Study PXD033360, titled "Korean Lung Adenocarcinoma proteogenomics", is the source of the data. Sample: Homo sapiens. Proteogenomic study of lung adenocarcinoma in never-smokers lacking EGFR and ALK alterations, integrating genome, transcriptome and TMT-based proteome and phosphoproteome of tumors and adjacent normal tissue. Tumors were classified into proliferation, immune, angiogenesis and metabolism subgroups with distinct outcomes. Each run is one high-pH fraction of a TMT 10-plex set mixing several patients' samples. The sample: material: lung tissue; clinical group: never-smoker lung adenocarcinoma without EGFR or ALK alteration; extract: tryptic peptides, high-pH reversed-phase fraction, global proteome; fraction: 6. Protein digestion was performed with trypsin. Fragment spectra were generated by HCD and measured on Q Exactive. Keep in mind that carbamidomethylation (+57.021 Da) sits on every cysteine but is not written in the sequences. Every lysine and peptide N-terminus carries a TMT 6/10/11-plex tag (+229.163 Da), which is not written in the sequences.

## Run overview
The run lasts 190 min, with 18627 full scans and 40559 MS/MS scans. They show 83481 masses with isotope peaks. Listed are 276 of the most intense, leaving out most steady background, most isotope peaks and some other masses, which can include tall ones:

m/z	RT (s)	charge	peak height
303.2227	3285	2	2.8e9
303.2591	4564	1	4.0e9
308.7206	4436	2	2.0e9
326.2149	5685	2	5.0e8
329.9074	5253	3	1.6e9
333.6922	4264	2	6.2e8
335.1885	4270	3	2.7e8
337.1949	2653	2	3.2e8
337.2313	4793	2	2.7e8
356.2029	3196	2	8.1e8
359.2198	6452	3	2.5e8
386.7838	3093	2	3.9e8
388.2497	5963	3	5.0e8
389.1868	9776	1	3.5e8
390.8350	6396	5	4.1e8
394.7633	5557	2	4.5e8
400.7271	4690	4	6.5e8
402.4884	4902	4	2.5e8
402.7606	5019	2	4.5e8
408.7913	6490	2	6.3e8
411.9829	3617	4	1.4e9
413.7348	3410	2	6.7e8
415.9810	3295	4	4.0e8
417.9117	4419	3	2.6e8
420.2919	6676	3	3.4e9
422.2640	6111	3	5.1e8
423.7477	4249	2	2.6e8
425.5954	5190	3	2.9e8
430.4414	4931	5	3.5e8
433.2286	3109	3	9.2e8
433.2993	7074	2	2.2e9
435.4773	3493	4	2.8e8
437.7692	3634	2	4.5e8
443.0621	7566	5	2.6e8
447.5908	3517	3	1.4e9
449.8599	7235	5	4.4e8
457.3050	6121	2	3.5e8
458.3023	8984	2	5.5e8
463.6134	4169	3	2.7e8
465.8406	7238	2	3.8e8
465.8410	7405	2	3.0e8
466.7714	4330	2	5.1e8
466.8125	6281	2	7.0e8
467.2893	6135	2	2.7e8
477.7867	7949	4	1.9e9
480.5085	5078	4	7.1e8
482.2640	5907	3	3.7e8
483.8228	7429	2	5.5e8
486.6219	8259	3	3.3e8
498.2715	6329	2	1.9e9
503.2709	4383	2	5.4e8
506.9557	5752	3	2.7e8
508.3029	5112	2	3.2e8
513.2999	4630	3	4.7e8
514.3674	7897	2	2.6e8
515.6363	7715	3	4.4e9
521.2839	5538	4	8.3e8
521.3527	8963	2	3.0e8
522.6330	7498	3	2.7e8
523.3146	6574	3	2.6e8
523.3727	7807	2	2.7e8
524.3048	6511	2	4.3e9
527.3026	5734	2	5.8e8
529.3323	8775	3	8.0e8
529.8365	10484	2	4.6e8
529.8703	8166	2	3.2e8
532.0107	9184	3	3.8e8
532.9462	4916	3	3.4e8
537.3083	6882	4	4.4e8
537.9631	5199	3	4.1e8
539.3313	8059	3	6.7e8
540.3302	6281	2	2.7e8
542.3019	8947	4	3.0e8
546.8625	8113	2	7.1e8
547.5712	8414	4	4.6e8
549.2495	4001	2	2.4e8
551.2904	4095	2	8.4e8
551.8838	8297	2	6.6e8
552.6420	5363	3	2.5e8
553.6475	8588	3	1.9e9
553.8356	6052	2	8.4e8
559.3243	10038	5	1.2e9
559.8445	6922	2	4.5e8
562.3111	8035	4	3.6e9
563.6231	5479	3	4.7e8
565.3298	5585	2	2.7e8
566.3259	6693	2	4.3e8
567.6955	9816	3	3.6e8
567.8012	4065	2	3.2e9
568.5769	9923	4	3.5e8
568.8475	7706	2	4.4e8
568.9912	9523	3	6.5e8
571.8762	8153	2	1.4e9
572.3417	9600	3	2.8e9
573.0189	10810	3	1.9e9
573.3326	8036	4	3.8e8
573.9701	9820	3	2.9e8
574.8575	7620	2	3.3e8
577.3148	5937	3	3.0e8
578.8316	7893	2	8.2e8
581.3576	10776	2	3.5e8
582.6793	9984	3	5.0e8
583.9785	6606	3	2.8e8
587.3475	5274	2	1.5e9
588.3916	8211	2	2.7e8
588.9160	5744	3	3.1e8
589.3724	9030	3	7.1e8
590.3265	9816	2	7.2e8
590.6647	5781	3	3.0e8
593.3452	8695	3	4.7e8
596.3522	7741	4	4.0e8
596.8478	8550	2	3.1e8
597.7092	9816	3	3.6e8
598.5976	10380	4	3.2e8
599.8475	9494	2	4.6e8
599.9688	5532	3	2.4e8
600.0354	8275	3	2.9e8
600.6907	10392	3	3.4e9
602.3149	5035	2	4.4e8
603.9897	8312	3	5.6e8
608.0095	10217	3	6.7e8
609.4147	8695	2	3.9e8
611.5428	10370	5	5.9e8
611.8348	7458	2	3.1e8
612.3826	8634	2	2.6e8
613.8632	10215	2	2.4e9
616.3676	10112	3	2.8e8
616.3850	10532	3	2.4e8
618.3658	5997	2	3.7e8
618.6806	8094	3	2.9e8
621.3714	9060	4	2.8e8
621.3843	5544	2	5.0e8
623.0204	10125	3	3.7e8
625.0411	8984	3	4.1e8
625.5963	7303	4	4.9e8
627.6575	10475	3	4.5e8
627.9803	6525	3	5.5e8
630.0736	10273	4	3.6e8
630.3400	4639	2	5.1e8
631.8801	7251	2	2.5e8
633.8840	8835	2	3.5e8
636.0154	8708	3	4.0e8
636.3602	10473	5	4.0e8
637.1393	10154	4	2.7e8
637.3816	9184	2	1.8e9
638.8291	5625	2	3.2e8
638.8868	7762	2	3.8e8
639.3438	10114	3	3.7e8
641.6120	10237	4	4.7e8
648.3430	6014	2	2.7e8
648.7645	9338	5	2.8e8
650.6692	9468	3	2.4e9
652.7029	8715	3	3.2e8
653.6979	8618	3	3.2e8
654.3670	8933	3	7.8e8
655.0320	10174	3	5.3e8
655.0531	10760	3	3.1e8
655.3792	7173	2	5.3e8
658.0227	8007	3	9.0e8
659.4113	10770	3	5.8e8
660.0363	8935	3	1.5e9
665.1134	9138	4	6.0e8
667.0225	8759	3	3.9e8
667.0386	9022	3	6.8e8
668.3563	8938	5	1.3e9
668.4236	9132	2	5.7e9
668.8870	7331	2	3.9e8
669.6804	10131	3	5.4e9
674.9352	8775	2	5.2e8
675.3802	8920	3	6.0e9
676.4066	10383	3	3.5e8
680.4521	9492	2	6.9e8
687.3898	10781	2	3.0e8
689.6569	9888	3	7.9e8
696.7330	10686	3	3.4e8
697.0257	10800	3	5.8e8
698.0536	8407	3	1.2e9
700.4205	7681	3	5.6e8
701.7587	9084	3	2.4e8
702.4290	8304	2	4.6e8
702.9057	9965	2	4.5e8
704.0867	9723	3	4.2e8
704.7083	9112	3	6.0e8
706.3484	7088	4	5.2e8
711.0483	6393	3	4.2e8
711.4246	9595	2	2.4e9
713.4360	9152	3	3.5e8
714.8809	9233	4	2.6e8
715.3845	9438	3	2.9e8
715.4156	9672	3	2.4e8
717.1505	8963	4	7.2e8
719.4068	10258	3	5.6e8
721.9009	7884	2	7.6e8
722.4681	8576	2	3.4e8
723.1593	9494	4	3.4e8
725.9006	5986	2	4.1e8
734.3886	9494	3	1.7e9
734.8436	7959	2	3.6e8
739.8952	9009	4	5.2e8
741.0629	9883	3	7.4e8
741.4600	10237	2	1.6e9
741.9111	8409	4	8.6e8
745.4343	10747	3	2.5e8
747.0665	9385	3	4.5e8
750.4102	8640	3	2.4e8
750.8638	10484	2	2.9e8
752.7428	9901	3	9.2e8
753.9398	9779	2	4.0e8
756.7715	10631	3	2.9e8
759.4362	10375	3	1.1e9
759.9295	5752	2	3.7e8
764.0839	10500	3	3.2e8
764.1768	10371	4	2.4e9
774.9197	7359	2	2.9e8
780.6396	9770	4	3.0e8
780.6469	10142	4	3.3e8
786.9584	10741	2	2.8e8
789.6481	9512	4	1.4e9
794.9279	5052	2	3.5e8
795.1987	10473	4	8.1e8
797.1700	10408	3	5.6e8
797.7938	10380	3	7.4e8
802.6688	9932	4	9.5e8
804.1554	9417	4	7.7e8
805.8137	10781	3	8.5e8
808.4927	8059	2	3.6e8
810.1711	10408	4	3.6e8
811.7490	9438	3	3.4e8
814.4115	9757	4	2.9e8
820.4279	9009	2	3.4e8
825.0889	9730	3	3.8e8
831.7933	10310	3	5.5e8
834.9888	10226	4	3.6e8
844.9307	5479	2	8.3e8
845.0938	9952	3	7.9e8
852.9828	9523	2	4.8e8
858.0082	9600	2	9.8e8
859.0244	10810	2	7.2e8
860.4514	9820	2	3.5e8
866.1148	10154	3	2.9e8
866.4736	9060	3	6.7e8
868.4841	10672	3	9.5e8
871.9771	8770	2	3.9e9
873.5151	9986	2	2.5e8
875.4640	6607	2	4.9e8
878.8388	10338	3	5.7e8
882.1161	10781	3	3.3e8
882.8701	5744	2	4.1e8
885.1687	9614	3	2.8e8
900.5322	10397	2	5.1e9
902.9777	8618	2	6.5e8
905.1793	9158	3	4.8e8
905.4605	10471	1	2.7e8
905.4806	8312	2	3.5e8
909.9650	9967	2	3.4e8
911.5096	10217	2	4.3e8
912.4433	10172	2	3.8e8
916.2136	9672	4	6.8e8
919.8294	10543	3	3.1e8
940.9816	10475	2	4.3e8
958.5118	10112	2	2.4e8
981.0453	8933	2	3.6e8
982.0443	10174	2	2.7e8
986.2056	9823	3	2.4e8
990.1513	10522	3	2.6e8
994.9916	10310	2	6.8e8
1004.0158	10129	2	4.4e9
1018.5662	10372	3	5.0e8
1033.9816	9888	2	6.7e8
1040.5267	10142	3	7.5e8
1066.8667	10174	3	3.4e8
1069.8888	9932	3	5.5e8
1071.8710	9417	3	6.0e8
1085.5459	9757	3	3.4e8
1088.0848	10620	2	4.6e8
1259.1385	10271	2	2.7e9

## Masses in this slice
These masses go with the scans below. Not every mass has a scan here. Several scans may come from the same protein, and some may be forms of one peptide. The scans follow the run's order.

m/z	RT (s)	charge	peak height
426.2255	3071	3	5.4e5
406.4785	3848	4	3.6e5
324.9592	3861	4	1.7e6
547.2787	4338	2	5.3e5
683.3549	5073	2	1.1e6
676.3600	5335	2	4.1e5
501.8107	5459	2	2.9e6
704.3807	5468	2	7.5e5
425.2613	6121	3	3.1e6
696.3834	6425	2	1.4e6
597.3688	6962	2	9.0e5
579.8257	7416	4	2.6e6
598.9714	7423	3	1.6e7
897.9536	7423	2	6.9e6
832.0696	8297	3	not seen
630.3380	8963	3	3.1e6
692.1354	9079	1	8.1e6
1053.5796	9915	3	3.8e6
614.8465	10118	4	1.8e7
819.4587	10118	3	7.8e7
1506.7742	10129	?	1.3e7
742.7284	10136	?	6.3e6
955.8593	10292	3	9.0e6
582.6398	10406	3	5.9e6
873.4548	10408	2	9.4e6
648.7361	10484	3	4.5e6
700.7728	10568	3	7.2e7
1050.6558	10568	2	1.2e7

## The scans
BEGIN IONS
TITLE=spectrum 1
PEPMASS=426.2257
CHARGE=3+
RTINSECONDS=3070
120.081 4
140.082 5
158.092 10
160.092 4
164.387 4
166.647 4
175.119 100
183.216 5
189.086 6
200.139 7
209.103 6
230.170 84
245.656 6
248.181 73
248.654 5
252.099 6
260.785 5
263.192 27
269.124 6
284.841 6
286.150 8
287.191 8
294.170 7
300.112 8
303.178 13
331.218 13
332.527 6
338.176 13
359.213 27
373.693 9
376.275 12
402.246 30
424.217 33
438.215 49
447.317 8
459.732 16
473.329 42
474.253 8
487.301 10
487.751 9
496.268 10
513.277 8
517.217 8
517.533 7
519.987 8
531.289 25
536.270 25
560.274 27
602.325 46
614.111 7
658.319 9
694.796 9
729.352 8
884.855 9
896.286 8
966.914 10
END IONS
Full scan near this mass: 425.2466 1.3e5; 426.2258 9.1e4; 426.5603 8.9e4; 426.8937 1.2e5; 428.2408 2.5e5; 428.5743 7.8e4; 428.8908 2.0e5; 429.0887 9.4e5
Marked peaks:
y1 +R 175.12
y2 +Q 303.18
y3 +V 402.25
y4 +E 531.29
y5 +A 602.33
y7++ +CR 459.73
b1 +E 359.21
b3++ +CR 338.18
b4++ +A 373.69
b5++ +E 438.22
b6++ +V 487.75
y1-NH3 158.09
y2-NH3 286.15
y4-H2O 513.28
b3-NH3 658.32
b4-NH3 729.35
a1 331.22
internal CRAE 517.22
intact tag 230.17
Peptide candidates:
- ECRAEVQR 0.99
From: Golgi apparatus protein 1 (GLG1, Q92896)

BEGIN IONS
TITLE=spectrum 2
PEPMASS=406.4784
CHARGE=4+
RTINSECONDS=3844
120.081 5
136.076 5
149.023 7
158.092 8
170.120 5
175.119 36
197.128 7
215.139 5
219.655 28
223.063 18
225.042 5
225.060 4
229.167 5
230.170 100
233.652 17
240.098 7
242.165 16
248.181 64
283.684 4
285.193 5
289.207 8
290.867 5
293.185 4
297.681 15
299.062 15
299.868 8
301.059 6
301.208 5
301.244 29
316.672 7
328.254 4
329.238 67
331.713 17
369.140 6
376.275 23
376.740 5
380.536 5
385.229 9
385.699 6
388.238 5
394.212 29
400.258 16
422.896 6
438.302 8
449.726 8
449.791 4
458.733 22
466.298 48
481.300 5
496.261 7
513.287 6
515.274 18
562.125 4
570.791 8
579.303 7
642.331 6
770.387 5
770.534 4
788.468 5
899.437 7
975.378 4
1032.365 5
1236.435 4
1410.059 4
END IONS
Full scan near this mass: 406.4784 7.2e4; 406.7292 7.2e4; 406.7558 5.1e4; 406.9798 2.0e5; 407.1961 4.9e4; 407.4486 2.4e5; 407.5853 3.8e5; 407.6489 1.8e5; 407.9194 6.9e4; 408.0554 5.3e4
Marked peaks:
y1 +R 175.12
y6++ 394.21
y7++ +E 458.73
y8++ +L 515.27
y9++ +Q 579.30
b1 +V 329.24
b2 +H 466.30
b2++ 233.65
b3++ +Q 297.68
y1-NH3 158.09
y3-NH3 385.23
y4-NH3 513.29
y5-NH3 642.33
y6-NH3 770.39
y6-NH3++ 385.70
y7-NH3 899.44
y7-H2O++ 449.73
y9-NH3++ 570.79
a1 301.24
a2 438.30
intact tag 230.17
Peptide candidates:
- VHQLEQEQARR 0.99
From: BSD domain-containing protein 1 (BSDC1, Q9NW68)

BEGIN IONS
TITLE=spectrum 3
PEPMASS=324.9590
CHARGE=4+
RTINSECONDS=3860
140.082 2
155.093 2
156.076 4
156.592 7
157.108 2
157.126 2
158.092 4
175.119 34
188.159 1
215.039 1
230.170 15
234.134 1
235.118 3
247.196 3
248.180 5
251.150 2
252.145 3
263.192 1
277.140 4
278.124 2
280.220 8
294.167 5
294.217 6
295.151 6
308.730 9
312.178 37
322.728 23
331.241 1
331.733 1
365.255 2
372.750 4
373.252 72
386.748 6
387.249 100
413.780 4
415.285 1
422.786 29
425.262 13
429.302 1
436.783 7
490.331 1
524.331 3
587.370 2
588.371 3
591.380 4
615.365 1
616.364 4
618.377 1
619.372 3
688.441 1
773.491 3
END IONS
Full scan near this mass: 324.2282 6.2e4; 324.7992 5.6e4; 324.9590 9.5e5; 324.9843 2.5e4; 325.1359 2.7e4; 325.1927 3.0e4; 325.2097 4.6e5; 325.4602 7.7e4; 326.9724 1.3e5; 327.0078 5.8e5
Marked peaks:
y1 +R 175.12
y2 +H 312.18
y2++ 156.59
y3 +I 425.26
y4 +V 524.33
b1++ +K 294.22
b2++ +G 322.73
b3 +E 773.49
b3++ 387.25
b4++ +V 436.78
y1-H2O 157.11
y1-NH3 158.09
y2-H2O 294.17
y2-NH3 295.15
internal IH 251.15
intact tag 230.17
Peptide candidates:
- KGEVIHR 0.99
From: Gem-associated protein 5 (GEMIN5, Q8TEQ6)

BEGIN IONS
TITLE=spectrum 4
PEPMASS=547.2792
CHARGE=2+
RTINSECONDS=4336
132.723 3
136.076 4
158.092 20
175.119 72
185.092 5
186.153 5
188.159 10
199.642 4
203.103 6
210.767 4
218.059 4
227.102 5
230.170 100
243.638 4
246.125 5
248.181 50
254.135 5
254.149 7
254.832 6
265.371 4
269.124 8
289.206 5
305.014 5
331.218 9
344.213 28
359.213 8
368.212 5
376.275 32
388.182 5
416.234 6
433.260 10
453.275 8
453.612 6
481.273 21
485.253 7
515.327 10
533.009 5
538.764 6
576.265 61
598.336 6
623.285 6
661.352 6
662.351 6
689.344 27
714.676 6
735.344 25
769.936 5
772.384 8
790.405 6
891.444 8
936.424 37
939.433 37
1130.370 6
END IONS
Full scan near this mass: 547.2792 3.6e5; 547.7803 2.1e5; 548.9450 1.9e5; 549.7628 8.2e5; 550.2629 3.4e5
Marked peaks:
y1 +R 175.12
y6 735.34
b1 +E 359.21
b2 +G 416.23
b3 +C 576.27
b4 +I 689.34
y1-NH3 158.09
y3-NH3 388.18
b5-H2O 772.38
a1 331.22
a4 661.35
precursor-NH3++ 538.76
intact tag 230.17
Peptide candidates:
- EGCITER 0.98
From: ATP-binding cassette sub-family C member 5 (ABCC5, O15440)

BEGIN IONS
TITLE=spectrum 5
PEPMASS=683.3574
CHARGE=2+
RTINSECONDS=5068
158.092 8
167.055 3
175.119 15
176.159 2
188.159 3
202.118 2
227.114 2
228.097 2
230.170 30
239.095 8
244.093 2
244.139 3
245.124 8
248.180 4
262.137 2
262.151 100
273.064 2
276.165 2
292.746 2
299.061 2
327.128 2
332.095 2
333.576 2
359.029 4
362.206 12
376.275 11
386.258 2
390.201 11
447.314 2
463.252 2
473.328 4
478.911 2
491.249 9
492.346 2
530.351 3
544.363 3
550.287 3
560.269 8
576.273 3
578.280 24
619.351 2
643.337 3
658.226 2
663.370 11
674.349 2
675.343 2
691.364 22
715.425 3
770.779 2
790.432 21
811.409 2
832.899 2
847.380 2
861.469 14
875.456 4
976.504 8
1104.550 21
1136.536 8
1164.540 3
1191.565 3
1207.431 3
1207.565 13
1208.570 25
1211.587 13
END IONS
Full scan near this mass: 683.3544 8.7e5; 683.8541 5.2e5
Marked peaks:
y1 +R 175.12
y2 +S 262.15
y5 +AQD 576.27
y6 +V 675.34
y8 +SI 875.46
y9 +T 976.50
b1 +C 390.20
b2 +T 491.25
b3 +S 578.28
b4 +I 691.36
b5 +V 790.43
b6 +A 861.47
b8 +QD 1104.55
y1-NH3 158.09
y2-H2O 244.14
y2-NH3 245.12
b3-H2O 560.27
a1 362.21
a2 463.25
a3 550.29
a4 663.37
precursor-H2O++ 674.35
internal QD 244.09
intact tag 230.17
Peptide candidates:
- CTSIVAQDSR 0.90
From: N-acylethanolamine-hydrolyzing acid amidase (NAAA, Q02083)

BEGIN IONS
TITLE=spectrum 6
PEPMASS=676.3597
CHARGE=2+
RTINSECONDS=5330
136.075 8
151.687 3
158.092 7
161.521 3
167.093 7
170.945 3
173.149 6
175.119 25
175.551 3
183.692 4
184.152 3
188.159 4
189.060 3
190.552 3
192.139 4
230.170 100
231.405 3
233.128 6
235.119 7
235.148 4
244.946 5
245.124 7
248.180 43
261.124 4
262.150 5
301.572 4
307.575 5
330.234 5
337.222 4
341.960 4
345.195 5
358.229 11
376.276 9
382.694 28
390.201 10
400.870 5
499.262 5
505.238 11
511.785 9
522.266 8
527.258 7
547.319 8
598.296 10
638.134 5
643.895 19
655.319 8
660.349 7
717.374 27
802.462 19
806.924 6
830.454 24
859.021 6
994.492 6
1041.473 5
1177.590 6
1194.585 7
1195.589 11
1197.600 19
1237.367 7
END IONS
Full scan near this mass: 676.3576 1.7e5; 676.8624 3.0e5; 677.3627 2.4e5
Marked peaks:
y1 +R 175.12
y2 +S 262.15
y4 +PY 522.27
y9 994.49
b1 +Q 358.23
b4 +NST 660.35
b5 +G 717.37
b6 +I 830.45
y1-NH3 158.09
y2-NH3 245.12
y4-NH3 505.24
a1 330.23
a6 802.46
imm(Y) 136.08
intact tag 230.17
Peptide candidates:
- QNSTGIPYSR 0.99
From: Solute carrier family 2, facilitated glucose transporter member 10 (SLC2A10, O95528)

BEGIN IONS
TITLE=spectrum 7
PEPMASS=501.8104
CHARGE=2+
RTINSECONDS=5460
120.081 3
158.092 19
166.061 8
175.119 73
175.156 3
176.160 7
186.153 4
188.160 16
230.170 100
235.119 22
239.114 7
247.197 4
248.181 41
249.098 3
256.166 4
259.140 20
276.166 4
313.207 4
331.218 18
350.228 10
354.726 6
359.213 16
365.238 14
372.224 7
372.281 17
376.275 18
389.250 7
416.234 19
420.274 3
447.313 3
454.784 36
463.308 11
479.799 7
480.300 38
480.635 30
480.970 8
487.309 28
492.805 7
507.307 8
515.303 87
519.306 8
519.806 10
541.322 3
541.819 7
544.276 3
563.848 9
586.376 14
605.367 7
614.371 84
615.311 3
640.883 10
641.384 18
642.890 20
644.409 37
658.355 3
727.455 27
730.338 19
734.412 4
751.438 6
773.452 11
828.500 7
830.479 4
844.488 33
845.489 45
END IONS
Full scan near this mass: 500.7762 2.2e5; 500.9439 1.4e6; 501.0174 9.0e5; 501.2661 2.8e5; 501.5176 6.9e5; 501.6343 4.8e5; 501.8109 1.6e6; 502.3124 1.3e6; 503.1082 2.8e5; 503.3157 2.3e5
Marked peaks:
y1 +R 175.12
y2 +T 276.17
y3 +I 389.25
y6 +GVV 644.41
b1 +E 359.21
b2 +G 416.23
b3 +V 515.30
b4 +V 614.37
b5 +I 727.46
b6 +T 828.50
y1-NH3 158.09
y2-NH3 259.14
y3-NH3 372.22
a1 331.22
a3 487.31
a4 586.38
precursor-H2O++ 492.81
internal GVV 256.17
intact tag 230.17
Peptide candidates:
- EGVVITR 0.99
From: N-acylethanolamine-hydrolyzing acid amidase (NAAA, Q02083)

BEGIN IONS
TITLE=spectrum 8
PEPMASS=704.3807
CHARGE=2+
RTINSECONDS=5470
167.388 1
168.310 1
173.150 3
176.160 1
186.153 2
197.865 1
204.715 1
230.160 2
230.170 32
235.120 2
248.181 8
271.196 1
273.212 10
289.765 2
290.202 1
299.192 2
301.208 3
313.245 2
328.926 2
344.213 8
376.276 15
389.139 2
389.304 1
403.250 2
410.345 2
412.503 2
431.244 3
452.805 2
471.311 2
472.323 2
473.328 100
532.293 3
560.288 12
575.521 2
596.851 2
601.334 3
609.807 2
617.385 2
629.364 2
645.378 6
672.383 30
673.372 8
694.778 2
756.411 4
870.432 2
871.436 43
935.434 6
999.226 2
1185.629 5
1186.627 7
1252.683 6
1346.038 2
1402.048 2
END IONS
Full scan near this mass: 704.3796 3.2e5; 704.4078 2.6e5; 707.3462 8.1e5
Marked peaks:
y1 +K 376.28
y2 +P 473.33
b1 +N 344.21
b2 +S 431.24
b3 +E 560.29
b4 +L 673.37
b6 +M[Oxidation]D 935.43
b5-CH4SO 756.41
b6-CH4SO 871.44
a2 403.25
a3 532.29
a4 645.38
precursor-CH4SO++ 672.38
intact tag 230.17
Peptide candidates:
- NSELM[Oxidation]DPK 0.99
From: Golgi apparatus protein 1 (GLG1, Q92896)

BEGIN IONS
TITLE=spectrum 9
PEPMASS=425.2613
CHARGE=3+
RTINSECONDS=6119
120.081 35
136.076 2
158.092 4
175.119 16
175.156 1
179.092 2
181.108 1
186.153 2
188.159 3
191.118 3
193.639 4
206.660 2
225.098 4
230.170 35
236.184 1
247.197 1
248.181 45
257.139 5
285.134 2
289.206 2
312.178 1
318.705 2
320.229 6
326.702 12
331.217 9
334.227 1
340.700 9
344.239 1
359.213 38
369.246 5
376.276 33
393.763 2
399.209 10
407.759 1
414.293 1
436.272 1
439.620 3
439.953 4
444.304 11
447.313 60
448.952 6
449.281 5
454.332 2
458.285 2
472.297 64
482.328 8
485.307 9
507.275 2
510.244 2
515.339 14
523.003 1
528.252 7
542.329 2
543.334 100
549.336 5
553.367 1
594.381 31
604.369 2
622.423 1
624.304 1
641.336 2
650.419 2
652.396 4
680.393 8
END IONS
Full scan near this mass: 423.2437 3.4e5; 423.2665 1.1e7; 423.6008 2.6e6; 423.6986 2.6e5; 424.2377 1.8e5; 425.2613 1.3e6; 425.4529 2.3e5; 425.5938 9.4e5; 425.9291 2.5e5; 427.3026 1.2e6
Marked peaks:
y1 +K 376.28
y2 +A 447.31
y3 +F 594.38
y6++ +LAH 458.29
b1 +E 359.21
b2 +L 472.30
b3 +A 543.33
b4 +H 680.39
b4++ 340.70
a1 331.22
a2 444.30
a3 515.34
a4 652.40
internal HF-CO 257.14
internal HF 285.13
imm(F) 120.08
intact tag 230.17
Peptide candidates:
- ELAHFAK 0.98
From: Ribosomal biogenesis factor (RBIS, Q8N0T1)

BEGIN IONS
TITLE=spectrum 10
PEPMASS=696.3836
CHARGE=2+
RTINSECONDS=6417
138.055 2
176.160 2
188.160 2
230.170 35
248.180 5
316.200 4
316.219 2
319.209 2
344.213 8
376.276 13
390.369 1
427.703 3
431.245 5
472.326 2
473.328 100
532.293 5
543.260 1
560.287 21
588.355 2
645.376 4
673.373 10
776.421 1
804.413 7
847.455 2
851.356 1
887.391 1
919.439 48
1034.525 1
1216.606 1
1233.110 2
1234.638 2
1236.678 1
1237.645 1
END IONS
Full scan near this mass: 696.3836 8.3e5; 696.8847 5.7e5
Compared with scan 8, the neutral mass is about 15.99 Da lighter. Recurring here: scan 8's b1, b2, b3, b4, y1 and y2. Shifted by that mass: that scan's b6 to 919.44.
Marked peaks:
y1 +K 376.28
y2 +P 473.33
y3 +D 588.36
b1 +N 344.21
b2 +S 431.25
b3 +E 560.29
b4 +L 673.37
b5 +M 804.41
b6 +D 919.44
b3-NH3 543.26
a1 316.22
a3 532.29
a4 645.38
a5 776.42
intact tag 230.17
Peptide candidates:
- NSELMDPK 0.99
From: Golgi apparatus protein 1 (GLG1, Q92896)

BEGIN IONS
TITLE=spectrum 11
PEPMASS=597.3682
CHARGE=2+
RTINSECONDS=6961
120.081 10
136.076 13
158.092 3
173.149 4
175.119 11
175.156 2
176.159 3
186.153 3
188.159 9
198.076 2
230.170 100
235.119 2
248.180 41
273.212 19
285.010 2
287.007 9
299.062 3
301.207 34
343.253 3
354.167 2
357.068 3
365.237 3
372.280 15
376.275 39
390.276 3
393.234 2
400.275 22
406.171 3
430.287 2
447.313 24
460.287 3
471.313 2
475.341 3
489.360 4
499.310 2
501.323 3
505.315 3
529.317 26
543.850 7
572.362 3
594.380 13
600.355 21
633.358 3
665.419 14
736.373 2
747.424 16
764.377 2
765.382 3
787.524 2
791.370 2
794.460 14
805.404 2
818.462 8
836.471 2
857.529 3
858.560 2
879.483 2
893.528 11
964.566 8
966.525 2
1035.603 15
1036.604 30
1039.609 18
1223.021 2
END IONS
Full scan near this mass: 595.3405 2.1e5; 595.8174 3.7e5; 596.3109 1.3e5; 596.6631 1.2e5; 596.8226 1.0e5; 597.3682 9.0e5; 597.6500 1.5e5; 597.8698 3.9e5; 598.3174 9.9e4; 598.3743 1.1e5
Marked peaks:
y1 +K 376.28
y2 +A 447.31
y3 +F 594.38
y4 +A 665.42
y5 +E 794.46
y6 +V 893.53
b1 +A 301.21
b2 +V 400.28
b3 +E 529.32
b4 +A 600.36
b5 +F 747.42
b6 +A 818.46
y2-NH3 430.29
a1 273.21
a2 372.28
a3 501.32
a4 572.36
imm(F) 120.08
intact tag 230.17
Peptide candidates:
- AVEAFAK 0.99
From: Gem-associated protein 5 (GEMIN5, Q8TEQ6) (or a close relative)

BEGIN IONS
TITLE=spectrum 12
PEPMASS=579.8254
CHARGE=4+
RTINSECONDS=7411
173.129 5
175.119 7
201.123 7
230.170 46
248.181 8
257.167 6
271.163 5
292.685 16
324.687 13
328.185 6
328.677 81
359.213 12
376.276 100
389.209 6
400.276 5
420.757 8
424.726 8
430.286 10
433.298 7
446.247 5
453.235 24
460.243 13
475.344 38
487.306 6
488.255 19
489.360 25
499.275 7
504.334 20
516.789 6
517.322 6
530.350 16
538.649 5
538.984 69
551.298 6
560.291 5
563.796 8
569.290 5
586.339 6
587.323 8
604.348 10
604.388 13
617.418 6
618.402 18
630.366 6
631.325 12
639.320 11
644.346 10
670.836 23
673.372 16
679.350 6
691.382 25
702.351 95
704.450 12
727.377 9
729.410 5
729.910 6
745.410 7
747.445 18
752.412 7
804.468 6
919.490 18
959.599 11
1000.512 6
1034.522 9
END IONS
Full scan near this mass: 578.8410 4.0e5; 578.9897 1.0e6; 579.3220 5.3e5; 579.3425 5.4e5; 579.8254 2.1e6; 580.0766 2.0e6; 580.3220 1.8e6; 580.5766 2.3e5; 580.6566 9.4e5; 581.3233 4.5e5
Marked peaks:
y1 +K 376.28
y2 +I 489.36
y3 +E 618.40
y4 +E 747.45
y6 +LV 959.60
y11+++ 538.98
b1 +E 359.21
b2 +E 488.26
b3 +V 587.32
b4 +D 702.35
b9++ 679.35
b9+++ 453.24
b9-NH3++ 670.84
b10-NH3++ 727.38
internal DLV 328.19
intact tag 230.17
Peptide candidates:
- EEVDVRREDLVEEIK 0.99
From: Histidine--tRNA ligase, cytoplasmic (HARS1, P12081)

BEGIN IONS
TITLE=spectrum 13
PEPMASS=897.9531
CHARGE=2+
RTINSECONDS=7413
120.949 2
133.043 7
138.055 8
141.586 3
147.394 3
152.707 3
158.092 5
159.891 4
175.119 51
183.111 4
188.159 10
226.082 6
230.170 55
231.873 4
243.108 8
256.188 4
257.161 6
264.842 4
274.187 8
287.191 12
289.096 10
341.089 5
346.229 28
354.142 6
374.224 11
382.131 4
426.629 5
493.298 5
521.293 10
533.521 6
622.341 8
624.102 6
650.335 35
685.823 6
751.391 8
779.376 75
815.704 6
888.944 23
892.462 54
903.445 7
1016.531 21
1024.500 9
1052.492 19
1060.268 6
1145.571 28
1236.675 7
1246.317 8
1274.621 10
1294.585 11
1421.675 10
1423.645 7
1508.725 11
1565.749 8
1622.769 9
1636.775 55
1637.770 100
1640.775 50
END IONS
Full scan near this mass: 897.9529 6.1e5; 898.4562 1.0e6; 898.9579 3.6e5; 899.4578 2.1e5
Marked peaks:
y1 +R 175.12
y2 +V 274.19
y7 903.45
y8 +L 1016.53
y9 +E 1145.57
y10 +E 1274.62
y11 +F 1421.68
y12 +S 1508.73
b1 +G 287.19
b2 +S 374.22
b3 +F 521.29
b4 +E 650.34
b5 +E 779.38
b6 +L 892.46
b7 +C 1052.49
b9 +QN 1294.59
y1-NH3 158.09
y2-NH3 257.16
a2 346.23
a3 493.30
a4 622.34
a7 1024.50
precursor-H2O++ 888.94
internal QN 243.11
internal CQ 289.10
imm(C(cam)) 133.04
intact tag 230.17
Peptide candidates:
- GSFEELCQNQVVR 0.99
From: Long-chain-fatty-acid--CoA ligase 5 (ACSL5, Q9ULC5)

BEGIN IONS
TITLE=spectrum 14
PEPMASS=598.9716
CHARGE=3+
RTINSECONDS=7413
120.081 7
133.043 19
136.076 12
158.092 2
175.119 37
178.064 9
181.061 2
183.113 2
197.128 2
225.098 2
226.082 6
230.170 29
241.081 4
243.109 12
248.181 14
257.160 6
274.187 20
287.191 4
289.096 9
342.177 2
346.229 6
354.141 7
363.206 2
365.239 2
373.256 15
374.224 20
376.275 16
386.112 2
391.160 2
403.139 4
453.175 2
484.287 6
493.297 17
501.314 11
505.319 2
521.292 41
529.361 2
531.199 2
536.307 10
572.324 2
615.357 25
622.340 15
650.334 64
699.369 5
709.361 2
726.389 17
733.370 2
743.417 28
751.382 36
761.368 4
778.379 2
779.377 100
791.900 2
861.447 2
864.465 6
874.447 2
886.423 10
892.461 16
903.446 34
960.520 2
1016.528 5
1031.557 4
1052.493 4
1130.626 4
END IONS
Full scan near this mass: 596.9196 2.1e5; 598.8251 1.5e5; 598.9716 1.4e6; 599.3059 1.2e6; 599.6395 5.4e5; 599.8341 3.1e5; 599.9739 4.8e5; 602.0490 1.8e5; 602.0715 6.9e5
Same neutral mass as scan 13, at another charge and at about the same time. The peaks in common include scan 13's b4, b5, b6, b7, y1, y2, y7 and y8.
Marked peaks:
y1 +R 175.12
y2 +V 274.19
y3 +V 373.26
y4 +Q 501.31
y5 +N 615.36
y6 +Q 743.42
y7 +C 903.45
y8 +L 1016.53
b1 +G 287.19
b2 +S 374.22
b3 +F 521.29
b4 +E 650.33
b5 +E 779.38
b6 +L 892.46
b7 +C 1052.49
y1-NH3 158.09
y2-NH3 257.16
y4-NH3 484.29
y6-NH3 726.39
y7-NH3 886.42
b5-H2O 761.37
b6-H2O 874.45
a2 346.23
a3 493.30
a4 622.34
a5 751.38
a6 864.47
internal QN 243.11
internal CQ 289.10
internal NQV 342.18
internal CQN 403.14
internal CQNQ 531.20
imm(F) 120.08
imm(C(cam)) 133.04
intact tag 230.17
Peptide candidates:
- GSFEELCQNQVVR 0.99
From: Long-chain-fatty-acid--CoA ligase 5 (ACSL5, Q9ULC5)

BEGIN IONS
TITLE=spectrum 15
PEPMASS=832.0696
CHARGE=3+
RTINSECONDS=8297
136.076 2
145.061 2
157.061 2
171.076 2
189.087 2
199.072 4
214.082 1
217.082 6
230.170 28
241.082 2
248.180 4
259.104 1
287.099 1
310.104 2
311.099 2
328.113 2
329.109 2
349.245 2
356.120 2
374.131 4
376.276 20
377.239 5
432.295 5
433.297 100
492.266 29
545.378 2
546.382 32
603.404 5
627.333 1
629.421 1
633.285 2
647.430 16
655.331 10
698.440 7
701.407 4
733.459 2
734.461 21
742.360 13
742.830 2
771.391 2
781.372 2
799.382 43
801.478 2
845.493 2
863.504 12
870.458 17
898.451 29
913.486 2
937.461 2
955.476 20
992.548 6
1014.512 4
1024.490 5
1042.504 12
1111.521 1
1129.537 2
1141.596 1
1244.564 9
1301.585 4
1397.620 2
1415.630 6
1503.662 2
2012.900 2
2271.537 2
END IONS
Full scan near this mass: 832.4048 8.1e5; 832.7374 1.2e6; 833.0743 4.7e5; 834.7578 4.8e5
Marked peaks:
y1 +K 376.28
y2 +G 433.30
y3 +L 546.38
y4 +T 647.43
y5 +S 734.46
y6 +E 863.50
y7 +E 992.55
b1 +F 377.24
b2 +D 492.27
b3 +Y 655.33
b4 +S 742.36
b5 +G 799.38
b6 +V 898.45
b7 +G 955.48
b8 +S 1042.50
b9 +S 1129.54
b10 +D 1244.56
b11 +G 1301.59
b12 +N 1415.63
y4-H2O 629.42
y6-H2O 845.49
b5-H2O 781.37
b7-H2O 937.46
b8-H2O 1024.49
b9-H2O 1111.52
b12-H2O 1397.62
a1 349.25
a3 627.33
a5 771.39
a6 870.46
a8 1014.51
internal SG 145.06
internal ST-H2O 171.08
internal ST 189.09
internal SE-H2O 199.07
internal SE 217.08
internal GNS 259.10
internal DGN 287.10
internal SDGN 374.13
imm(Y) 136.08
intact tag 230.17
Peptide candidates:
- FDYSGVGSSDGNSEESTLGK 0.99
From: Palmitoyl-protein thioesterase ABHD10, mitochondrial (ABHD10, Q9NUJ1)

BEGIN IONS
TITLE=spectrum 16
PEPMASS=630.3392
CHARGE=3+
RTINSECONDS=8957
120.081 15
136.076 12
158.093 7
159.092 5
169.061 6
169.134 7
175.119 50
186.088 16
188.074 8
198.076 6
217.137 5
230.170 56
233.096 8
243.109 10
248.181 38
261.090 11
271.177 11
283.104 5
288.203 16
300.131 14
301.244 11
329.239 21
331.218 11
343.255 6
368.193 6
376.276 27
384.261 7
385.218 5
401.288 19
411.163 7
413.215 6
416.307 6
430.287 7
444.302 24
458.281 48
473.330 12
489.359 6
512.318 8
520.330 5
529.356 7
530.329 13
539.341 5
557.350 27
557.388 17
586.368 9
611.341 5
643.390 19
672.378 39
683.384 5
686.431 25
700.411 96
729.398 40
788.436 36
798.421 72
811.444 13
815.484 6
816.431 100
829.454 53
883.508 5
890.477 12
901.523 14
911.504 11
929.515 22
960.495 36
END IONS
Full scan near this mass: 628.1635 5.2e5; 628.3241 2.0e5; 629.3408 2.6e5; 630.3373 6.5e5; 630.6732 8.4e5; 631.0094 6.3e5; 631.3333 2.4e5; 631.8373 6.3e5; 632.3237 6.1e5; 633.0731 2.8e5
Marked peaks:
y1 +R 175.12
y2 +L 288.20
y3 +I 401.29
y5 +GQ 586.37
y6 +G 643.39
y7 +G 700.41
y8 +E 829.45
y9 +M 960.50
b1 +V 329.24
b2 +E 458.28
b3 +V 557.35
b4 +D 672.38
b5 +G 729.40
b6 +S 816.43
b7 +I 929.52
y1-NH3 158.09
y2-NH3 271.18
y3-NH3 384.26
y4-NH3 512.32
y7-NH3 683.38
y8-H2O 811.44
b3-H2O 539.34
b6-H2O 798.42
b7-H2O 911.50
a1 301.24
a2 430.29
a6 788.44
a7 901.52
internal GQ 186.09
internal ME-CO 233.10
internal GGQ 243.11
internal ME 261.09
internal GGGQ 300.13
intact tag 230.17
Peptide candidates:
- VEVDGSIMEGGGQILR 0.99
From: RNA 3'-terminal phosphate cyclase (RTCA, O00442)

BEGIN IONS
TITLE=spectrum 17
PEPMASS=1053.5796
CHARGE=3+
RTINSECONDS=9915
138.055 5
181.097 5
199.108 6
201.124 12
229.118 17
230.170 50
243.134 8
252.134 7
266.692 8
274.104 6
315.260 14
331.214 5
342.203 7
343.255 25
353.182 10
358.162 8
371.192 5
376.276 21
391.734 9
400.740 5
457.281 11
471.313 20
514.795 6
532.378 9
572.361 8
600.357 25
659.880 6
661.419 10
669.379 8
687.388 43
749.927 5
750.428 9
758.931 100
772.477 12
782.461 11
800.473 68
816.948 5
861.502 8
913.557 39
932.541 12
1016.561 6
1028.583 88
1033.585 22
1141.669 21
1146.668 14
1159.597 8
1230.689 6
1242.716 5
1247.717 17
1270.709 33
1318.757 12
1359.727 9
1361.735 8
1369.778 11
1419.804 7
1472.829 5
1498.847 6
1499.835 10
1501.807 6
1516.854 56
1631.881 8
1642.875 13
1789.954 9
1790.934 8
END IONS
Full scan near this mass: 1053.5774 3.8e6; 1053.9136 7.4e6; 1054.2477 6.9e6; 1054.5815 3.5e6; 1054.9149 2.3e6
Marked peaks:
y1 +K 376.28
y2 +R 532.38
y2++ 266.69
y3 +E 661.42
y3++ 331.21
y5 +AE 861.50
y6 +A 932.54
y7 +T 1033.59
y8 +L 1146.67
y9 +T 1247.72
y10 +A 1318.76
y10++ 659.88
y11 +T 1419.80
y12 +P 1516.85
y12++ 758.93
y13 +D 1631.88
y15 +SA 1789.95
b1 +I 343.26
b2 +Q 471.31
b3 +E 600.36
b4 +S 687.39
b5 +L 800.47
b6 +I 913.56
b7 +D 1028.58
b8 +L 1141.67
b9 +E 1270.71
b10 +V 1369.78
b13 +SAD 1642.88
y7-NH3 1016.56
y9-NH3 1230.69
y12-H2O 1498.85
y12-NH3 1499.84
y12-H2O++ 749.93
b4-H2O 669.38
b5-H2O 782.46
a1 315.26
a3 572.36
a5 772.48
a9 1242.72
internal PT-H2O 181.10
internal PT 199.11
internal SL 201.12
internal ID 229.12
internal LE 243.13
internal SAD 274.10
internal LID 342.20
internal DLE 358.16
internal PTAT 371.19
intact tag 230.17
y12-H2O++ M+1 750.43
Peptide candidates:
- IQESLIDLEVSADPTATLTAAEERK 0.99
From: Syndetin (VPS50, Q96JG6)

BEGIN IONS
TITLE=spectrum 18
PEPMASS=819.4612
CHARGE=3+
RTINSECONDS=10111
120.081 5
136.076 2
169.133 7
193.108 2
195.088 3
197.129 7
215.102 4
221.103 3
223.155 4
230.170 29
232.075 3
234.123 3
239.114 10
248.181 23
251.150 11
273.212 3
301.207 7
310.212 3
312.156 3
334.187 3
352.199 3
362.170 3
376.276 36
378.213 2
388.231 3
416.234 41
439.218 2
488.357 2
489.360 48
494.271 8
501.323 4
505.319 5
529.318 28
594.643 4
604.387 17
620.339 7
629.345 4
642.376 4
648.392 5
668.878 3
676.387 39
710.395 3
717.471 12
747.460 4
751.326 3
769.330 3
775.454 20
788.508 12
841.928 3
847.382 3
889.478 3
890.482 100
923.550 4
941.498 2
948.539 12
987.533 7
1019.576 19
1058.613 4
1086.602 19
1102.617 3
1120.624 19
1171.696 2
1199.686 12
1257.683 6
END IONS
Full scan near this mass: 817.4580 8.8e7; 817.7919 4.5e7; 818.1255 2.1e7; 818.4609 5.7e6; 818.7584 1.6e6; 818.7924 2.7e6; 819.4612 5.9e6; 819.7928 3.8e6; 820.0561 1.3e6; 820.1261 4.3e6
Marked peaks:
y1 +K 376.28
y2 +I 489.36
y3 +D 604.39
y4 +L 717.47
y5 +A 788.51
y6 +C 948.54
y7 +A 1019.58
y8 +T 1120.62
y9 +H 1257.68
y9++ 629.35
b1 +A 301.21
b2 +D 416.23
b3 +I 529.32
b4 +F 676.39
b5 +V 775.45
b6 +D 890.48
b7 +P 987.53
b8 +V 1086.60
b9 +L 1199.69
b10++ +H 668.88
y8-H2O 1102.62
y9-H2O++ 620.34
b11-H2O++ 710.40
a1 273.21
a3 501.32
a4 648.39
a5 747.46
a8 1058.61
a9 1171.70
internal PV-CO 169.13
internal PV 197.13
internal VD 215.10
internal HT-H2O 221.10
internal LH-CO 223.16
internal AC 232.08
internal HT 239.11
internal LH 251.15
internal PVL 310.21
internal VDP 312.16
internal LHT-H2O 334.19
internal LHT 352.20
internal FVD 362.17
imm(F) 120.08
intact tag 230.17
Peptide candidates:
- ADIFVDPVLHTACALDIK 0.99
From: Golgi apparatus protein 1 (GLG1, Q92896)

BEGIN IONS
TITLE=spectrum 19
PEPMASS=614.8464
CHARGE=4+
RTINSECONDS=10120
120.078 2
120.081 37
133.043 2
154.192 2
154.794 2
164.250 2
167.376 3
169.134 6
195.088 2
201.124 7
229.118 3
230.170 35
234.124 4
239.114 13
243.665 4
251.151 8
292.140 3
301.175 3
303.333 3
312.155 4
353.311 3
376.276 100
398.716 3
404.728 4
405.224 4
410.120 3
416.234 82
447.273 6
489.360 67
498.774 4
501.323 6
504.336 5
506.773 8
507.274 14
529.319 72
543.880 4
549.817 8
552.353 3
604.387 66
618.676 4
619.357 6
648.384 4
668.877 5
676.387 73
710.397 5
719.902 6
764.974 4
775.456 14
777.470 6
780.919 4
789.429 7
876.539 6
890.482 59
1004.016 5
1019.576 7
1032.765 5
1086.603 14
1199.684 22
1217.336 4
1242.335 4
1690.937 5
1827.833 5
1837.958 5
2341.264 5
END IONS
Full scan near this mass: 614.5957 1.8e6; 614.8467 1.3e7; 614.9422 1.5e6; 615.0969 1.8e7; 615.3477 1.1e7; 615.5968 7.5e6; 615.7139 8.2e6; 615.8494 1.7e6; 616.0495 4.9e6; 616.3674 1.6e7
The same neutral mass as scan 18, at another charge and at about the same time. Shared peaks include scan 18's b6, b8, b9, b10++, y1, y2, y3 and y7.
Marked peaks:
y1 +K 376.28
y2 +I 489.36
y3 +D 604.39
y7 1019.58
b2 +AD 416.23
b3 +I 529.32
b4 +F 676.39
b5 +V 775.46
b6 +D 890.48
b8 +PV 1086.60
b9 +L 1199.68
b10++ +H 668.88
b11-H2O++ 710.40
a3 501.32
internal DI-CO 201.12
internal DI 229.12
internal HT 239.11
internal LH 251.15
internal VDP 312.16
internal PVLH 447.27
internal PVLHTA 619.36
imm(F) 120.08
imm(C(cam)) 133.04
intact tag 230.17
Peptide candidates:
- ADIFVDPVLHTACALDIK 0.99
From: Golgi apparatus protein 1 (GLG1, Q92896)

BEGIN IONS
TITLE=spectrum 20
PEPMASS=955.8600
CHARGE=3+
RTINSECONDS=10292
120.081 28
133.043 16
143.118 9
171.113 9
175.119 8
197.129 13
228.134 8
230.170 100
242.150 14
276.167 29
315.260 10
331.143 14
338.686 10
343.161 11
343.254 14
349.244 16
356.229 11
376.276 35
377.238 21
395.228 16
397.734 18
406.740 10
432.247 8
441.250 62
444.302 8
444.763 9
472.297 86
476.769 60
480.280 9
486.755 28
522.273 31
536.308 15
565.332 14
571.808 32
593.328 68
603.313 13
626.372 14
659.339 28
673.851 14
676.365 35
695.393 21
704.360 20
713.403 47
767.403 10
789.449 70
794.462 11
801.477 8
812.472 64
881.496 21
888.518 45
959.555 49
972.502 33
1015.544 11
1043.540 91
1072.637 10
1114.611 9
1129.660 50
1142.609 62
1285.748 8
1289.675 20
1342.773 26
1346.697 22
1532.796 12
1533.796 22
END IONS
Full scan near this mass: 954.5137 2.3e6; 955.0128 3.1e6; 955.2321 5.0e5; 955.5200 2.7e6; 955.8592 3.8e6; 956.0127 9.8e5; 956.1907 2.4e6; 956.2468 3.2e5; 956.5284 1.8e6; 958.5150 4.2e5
Marked peaks:
y1 +K 376.28
y2 +C 536.31
y3 +G 593.33
b1 +L 343.25
b2 +E 472.30
b4 +PG 626.37
b5 +S 713.40
b6 +V 812.47
b7 +C 972.50
b8 +A 1043.54
b9 +V 1142.61
b10 +F 1289.68
b11 +G 1346.70
y4-CH4SO 676.37
y5-CH4SO 789.45
y6-CH4SO 888.52
y7-CH4SO 959.56
y8-CH4SO 1072.64
y9-CH4SO 1129.66
y11-CH4SO 1285.75
y12-CH4SO 1342.77
b5-H2O 695.39
b6-H2O 794.46
a1 315.26
a2 444.30
a8 1015.54
a9 1114.61
internal AV-CO 143.12
internal AV 171.11
internal GLG 228.13
internal GLA 242.15
internal VCA 331.14
imm(F) 120.08
imm(C(cam)) 133.04
intact tag 230.17
Peptide candidates:
- LEPGSVCAVFGLGGVGLAVIM[Oxidation]GCK 0.90
From: Alcohol dehydrogenase class-3 (ADH5, P11766)

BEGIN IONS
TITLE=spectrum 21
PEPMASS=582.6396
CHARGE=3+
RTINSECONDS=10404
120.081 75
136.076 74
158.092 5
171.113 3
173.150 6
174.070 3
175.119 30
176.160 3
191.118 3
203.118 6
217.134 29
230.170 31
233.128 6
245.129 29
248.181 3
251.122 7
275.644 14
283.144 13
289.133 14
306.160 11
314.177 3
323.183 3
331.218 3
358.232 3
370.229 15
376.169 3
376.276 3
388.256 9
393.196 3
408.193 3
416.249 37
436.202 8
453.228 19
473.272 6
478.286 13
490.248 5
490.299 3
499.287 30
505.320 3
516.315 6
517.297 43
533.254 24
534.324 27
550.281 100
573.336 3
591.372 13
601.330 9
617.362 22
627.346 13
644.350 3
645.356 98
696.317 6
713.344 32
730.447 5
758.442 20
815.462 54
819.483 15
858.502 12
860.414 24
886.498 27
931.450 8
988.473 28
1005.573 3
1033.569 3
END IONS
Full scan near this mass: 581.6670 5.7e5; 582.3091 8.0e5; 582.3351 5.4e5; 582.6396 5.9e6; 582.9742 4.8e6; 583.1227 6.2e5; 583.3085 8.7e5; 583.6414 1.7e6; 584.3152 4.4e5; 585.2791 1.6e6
Marked peaks:
y1 +R 175.12
y2 +M 306.16
y3 +F 453.23
y4 +P 550.28
y4++ 275.64
y5 +Y 713.34
y6 +F 860.41
y7 +A 931.45
y8 +G 988.47
b1 +W 416.25
b2 +T 517.30
b3 +Q 645.36
b4 +L 758.44
b5 +G 815.46
b6 +A 886.50
b7 +F 1033.57
y1-NH3 158.09
y2-NH3 289.13
y3-NH3 436.20
y4-NH3 533.25
y5-NH3 696.32
b2-H2O 499.29
b3-H2O 627.35
a1 388.26
a3 617.36
a4 730.45
a6 858.50
a7 1005.57
internal LG 171.11
internal PF-CO 217.13
internal PF 245.13
internal PFM 376.17
internal FYP 408.19
imm(F) 120.08
imm(Y) 136.08
intact tag 230.17
Peptide candidates:
- WTQLGAFYPFMR 0.99
From: Lysosomal alpha-glucosidase (GAA, P10253)

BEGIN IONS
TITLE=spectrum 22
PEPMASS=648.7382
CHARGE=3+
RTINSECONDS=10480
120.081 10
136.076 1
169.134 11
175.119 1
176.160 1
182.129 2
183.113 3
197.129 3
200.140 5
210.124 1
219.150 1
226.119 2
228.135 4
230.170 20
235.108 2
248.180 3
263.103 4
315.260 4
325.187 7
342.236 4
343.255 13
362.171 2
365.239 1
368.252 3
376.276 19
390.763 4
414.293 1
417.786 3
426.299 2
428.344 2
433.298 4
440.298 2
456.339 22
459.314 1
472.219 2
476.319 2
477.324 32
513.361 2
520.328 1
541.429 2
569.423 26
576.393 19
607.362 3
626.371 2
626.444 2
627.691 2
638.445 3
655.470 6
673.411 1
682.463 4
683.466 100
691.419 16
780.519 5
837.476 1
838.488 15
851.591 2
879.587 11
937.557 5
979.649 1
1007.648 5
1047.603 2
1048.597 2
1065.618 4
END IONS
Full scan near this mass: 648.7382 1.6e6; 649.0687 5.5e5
Marked peaks:
y1 +K 376.28
y2 +T 477.32
y3 +V 576.39
y4 +D 691.42
y5 +F 838.49
y6 +V 937.56
y7 +Q 1065.62
b1 +I 343.26
b2 +L 456.34
b3 +L 569.42
b4 +N 683.47
b5 +P 780.52
b6 +V 879.59
b7 +Q 1007.65
y2-H2O 459.31
y4-H2O 673.41
y7-H2O 1047.60
y7-NH3 1048.60
a1 315.26
a2 428.34
a3 541.43
a4 655.47
a6 851.59
a7 979.65
internal PV-CO 169.13
internal PV 197.13
internal LN-CO 200.14
internal LN 228.14
internal FD-CO 235.11
internal FD 263.10
internal LNP 325.19
internal VFD 362.17
imm(F) 120.08
intact tag 230.17
Peptide candidates:
- ILLNPVQVFDVTK 0.99
From: Diacylglycerol kinase epsilon (DGKE, P52429)

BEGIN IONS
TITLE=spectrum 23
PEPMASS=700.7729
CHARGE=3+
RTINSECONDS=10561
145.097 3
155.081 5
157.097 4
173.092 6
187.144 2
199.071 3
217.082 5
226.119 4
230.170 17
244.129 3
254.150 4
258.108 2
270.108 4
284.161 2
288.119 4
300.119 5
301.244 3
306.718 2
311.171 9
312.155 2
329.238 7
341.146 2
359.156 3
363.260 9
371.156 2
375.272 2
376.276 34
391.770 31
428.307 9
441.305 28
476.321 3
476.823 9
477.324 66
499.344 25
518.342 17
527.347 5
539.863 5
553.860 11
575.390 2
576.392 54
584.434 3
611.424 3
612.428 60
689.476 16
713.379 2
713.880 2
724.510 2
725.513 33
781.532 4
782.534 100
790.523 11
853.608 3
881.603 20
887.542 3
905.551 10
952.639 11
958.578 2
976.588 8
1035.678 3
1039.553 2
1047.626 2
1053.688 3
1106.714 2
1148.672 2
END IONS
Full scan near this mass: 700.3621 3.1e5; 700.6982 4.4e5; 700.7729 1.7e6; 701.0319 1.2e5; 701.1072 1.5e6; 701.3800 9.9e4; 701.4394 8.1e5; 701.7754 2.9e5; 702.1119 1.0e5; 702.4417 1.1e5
Marked peaks:
y1 +K 376.28
y2 +T 477.32
y3 +V 576.39
y4 +L 689.48
y5 +T 790.52
y6 +D 905.55
y7 +A 976.59
y8 +A 1047.63
y9 +T 1148.67
b1 +V 329.24
b2 +V 428.31
b3 +A 499.34
b4 +L 612.43
b5 +I 725.51
b6 +G 782.53
b7 +V 881.60
b8 +A 952.64
b9 +T 1053.69
y6-H2O 887.54
y7-H2O 958.58
b9-H2O 1035.68
b10-H2O 1106.71
a1 301.24
a4 584.43
a7 853.61
internal AT-CO 145.10
internal AT-H2O 155.08
internal GV 157.10
internal AT 173.09
internal DT-H2O 199.07
internal DT 217.08
internal ATA-H2O 226.12
internal ATA 244.13
internal AAD 258.11
internal ADT-H2O 270.11
internal ADT 288.12
internal TAAD 359.16
intact tag 230.17
Peptide candidates:
- VVALIGVATAADTLVTK 0.99
From: Palmitoyl-protein thioesterase ABHD10, mitochondrial (ABHD10, Q9NUJ1)

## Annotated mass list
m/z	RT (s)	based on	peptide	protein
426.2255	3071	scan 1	ECRAEVQR	GLG1
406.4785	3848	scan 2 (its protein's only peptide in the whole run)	VHQLEQEQARR	BSDC1 (rests on one peptide)
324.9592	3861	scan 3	KGEVIHR	GEMIN5
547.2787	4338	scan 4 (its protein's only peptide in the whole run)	EGCITER	ABCC5 (rests on one peptide)
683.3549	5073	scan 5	CTSIVAQDSR	NAAA
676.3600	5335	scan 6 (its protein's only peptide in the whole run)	QNSTGIPYSR	SLC2A10 (rests on one peptide)
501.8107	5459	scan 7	EGVVITR	NAAA
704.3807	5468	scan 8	NSELM[Oxidation]DPK	GLG1
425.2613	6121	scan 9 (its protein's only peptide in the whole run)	ELAHFAK	RBIS (rests on one peptide)
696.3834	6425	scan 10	NSELMDPK	GLG1
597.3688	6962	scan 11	AVEAFAK	GEMIN5 (or a close relative)
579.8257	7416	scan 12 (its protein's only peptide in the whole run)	EEVDVRREDLVEEIK	HARS1 (rests on one peptide)
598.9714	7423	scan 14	GSFEELCQNQVVR	ACSL5
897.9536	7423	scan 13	GSFEELCQNQVVR	ACSL5
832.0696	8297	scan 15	FDYSGVGSSDGNSEESTLGK	ABHD10
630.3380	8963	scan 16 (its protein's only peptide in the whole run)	VEVDGSIMEGGGQILR	RTCA (rests on one peptide)
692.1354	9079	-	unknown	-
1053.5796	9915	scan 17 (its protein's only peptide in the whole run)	IQESLIDLEVSADPTATLTAAEERK	VPS50 (rests on one peptide)
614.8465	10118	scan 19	ADIFVDPVLHTACALDIK	GLG1
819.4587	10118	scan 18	ADIFVDPVLHTACALDIK	GLG1
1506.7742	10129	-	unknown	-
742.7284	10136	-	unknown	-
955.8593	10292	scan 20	LEPGSVCAVFGLGGVGLAVIM[Oxidation]GCK	ADH5
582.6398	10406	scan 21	WTQLGAFYPFMR	GAA
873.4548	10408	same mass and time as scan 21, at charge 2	WTQLGAFYPFMR	GAA
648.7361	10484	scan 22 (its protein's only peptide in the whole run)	ILLNPVQVFDVTK	DGKE (rests on one peptide)
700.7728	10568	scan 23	VVALIGVATAADTLVTK	ABHD10
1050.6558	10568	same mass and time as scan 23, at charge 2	VVALIGVATAADTLVTK	ABHD10

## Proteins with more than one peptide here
- Scans 1, 8, 10, 18 and 19: 3 peptides of Golgi apparatus protein 1 (GLG1, Q92896). These scans cover residues 613-620, 909-916 and 1059-1076 of its 1179 residues.
- Scans 3 and 11: 2 peptides of Gem-associated protein 5 (GEMIN5, Q8TEQ6). These scans cover residues 184-190 and 964-970 of its 1508 residues. 1 of the peptides could also come from a close relative.
- Scans 5 and 7: 2 peptides of N-acylethanolamine-hydrolyzing acid amidase (NAAA, Q02083). These scans cover residues 126-135 and 257-263 of its 359 residues.
- Scans 15 and 23: 2 peptides of Palmitoyl-protein thioesterase ABHD10, mitochondrial (ABHD10, Q9NUJ1). These scans cover residues 110-129 and 169-185 of its 306 residues.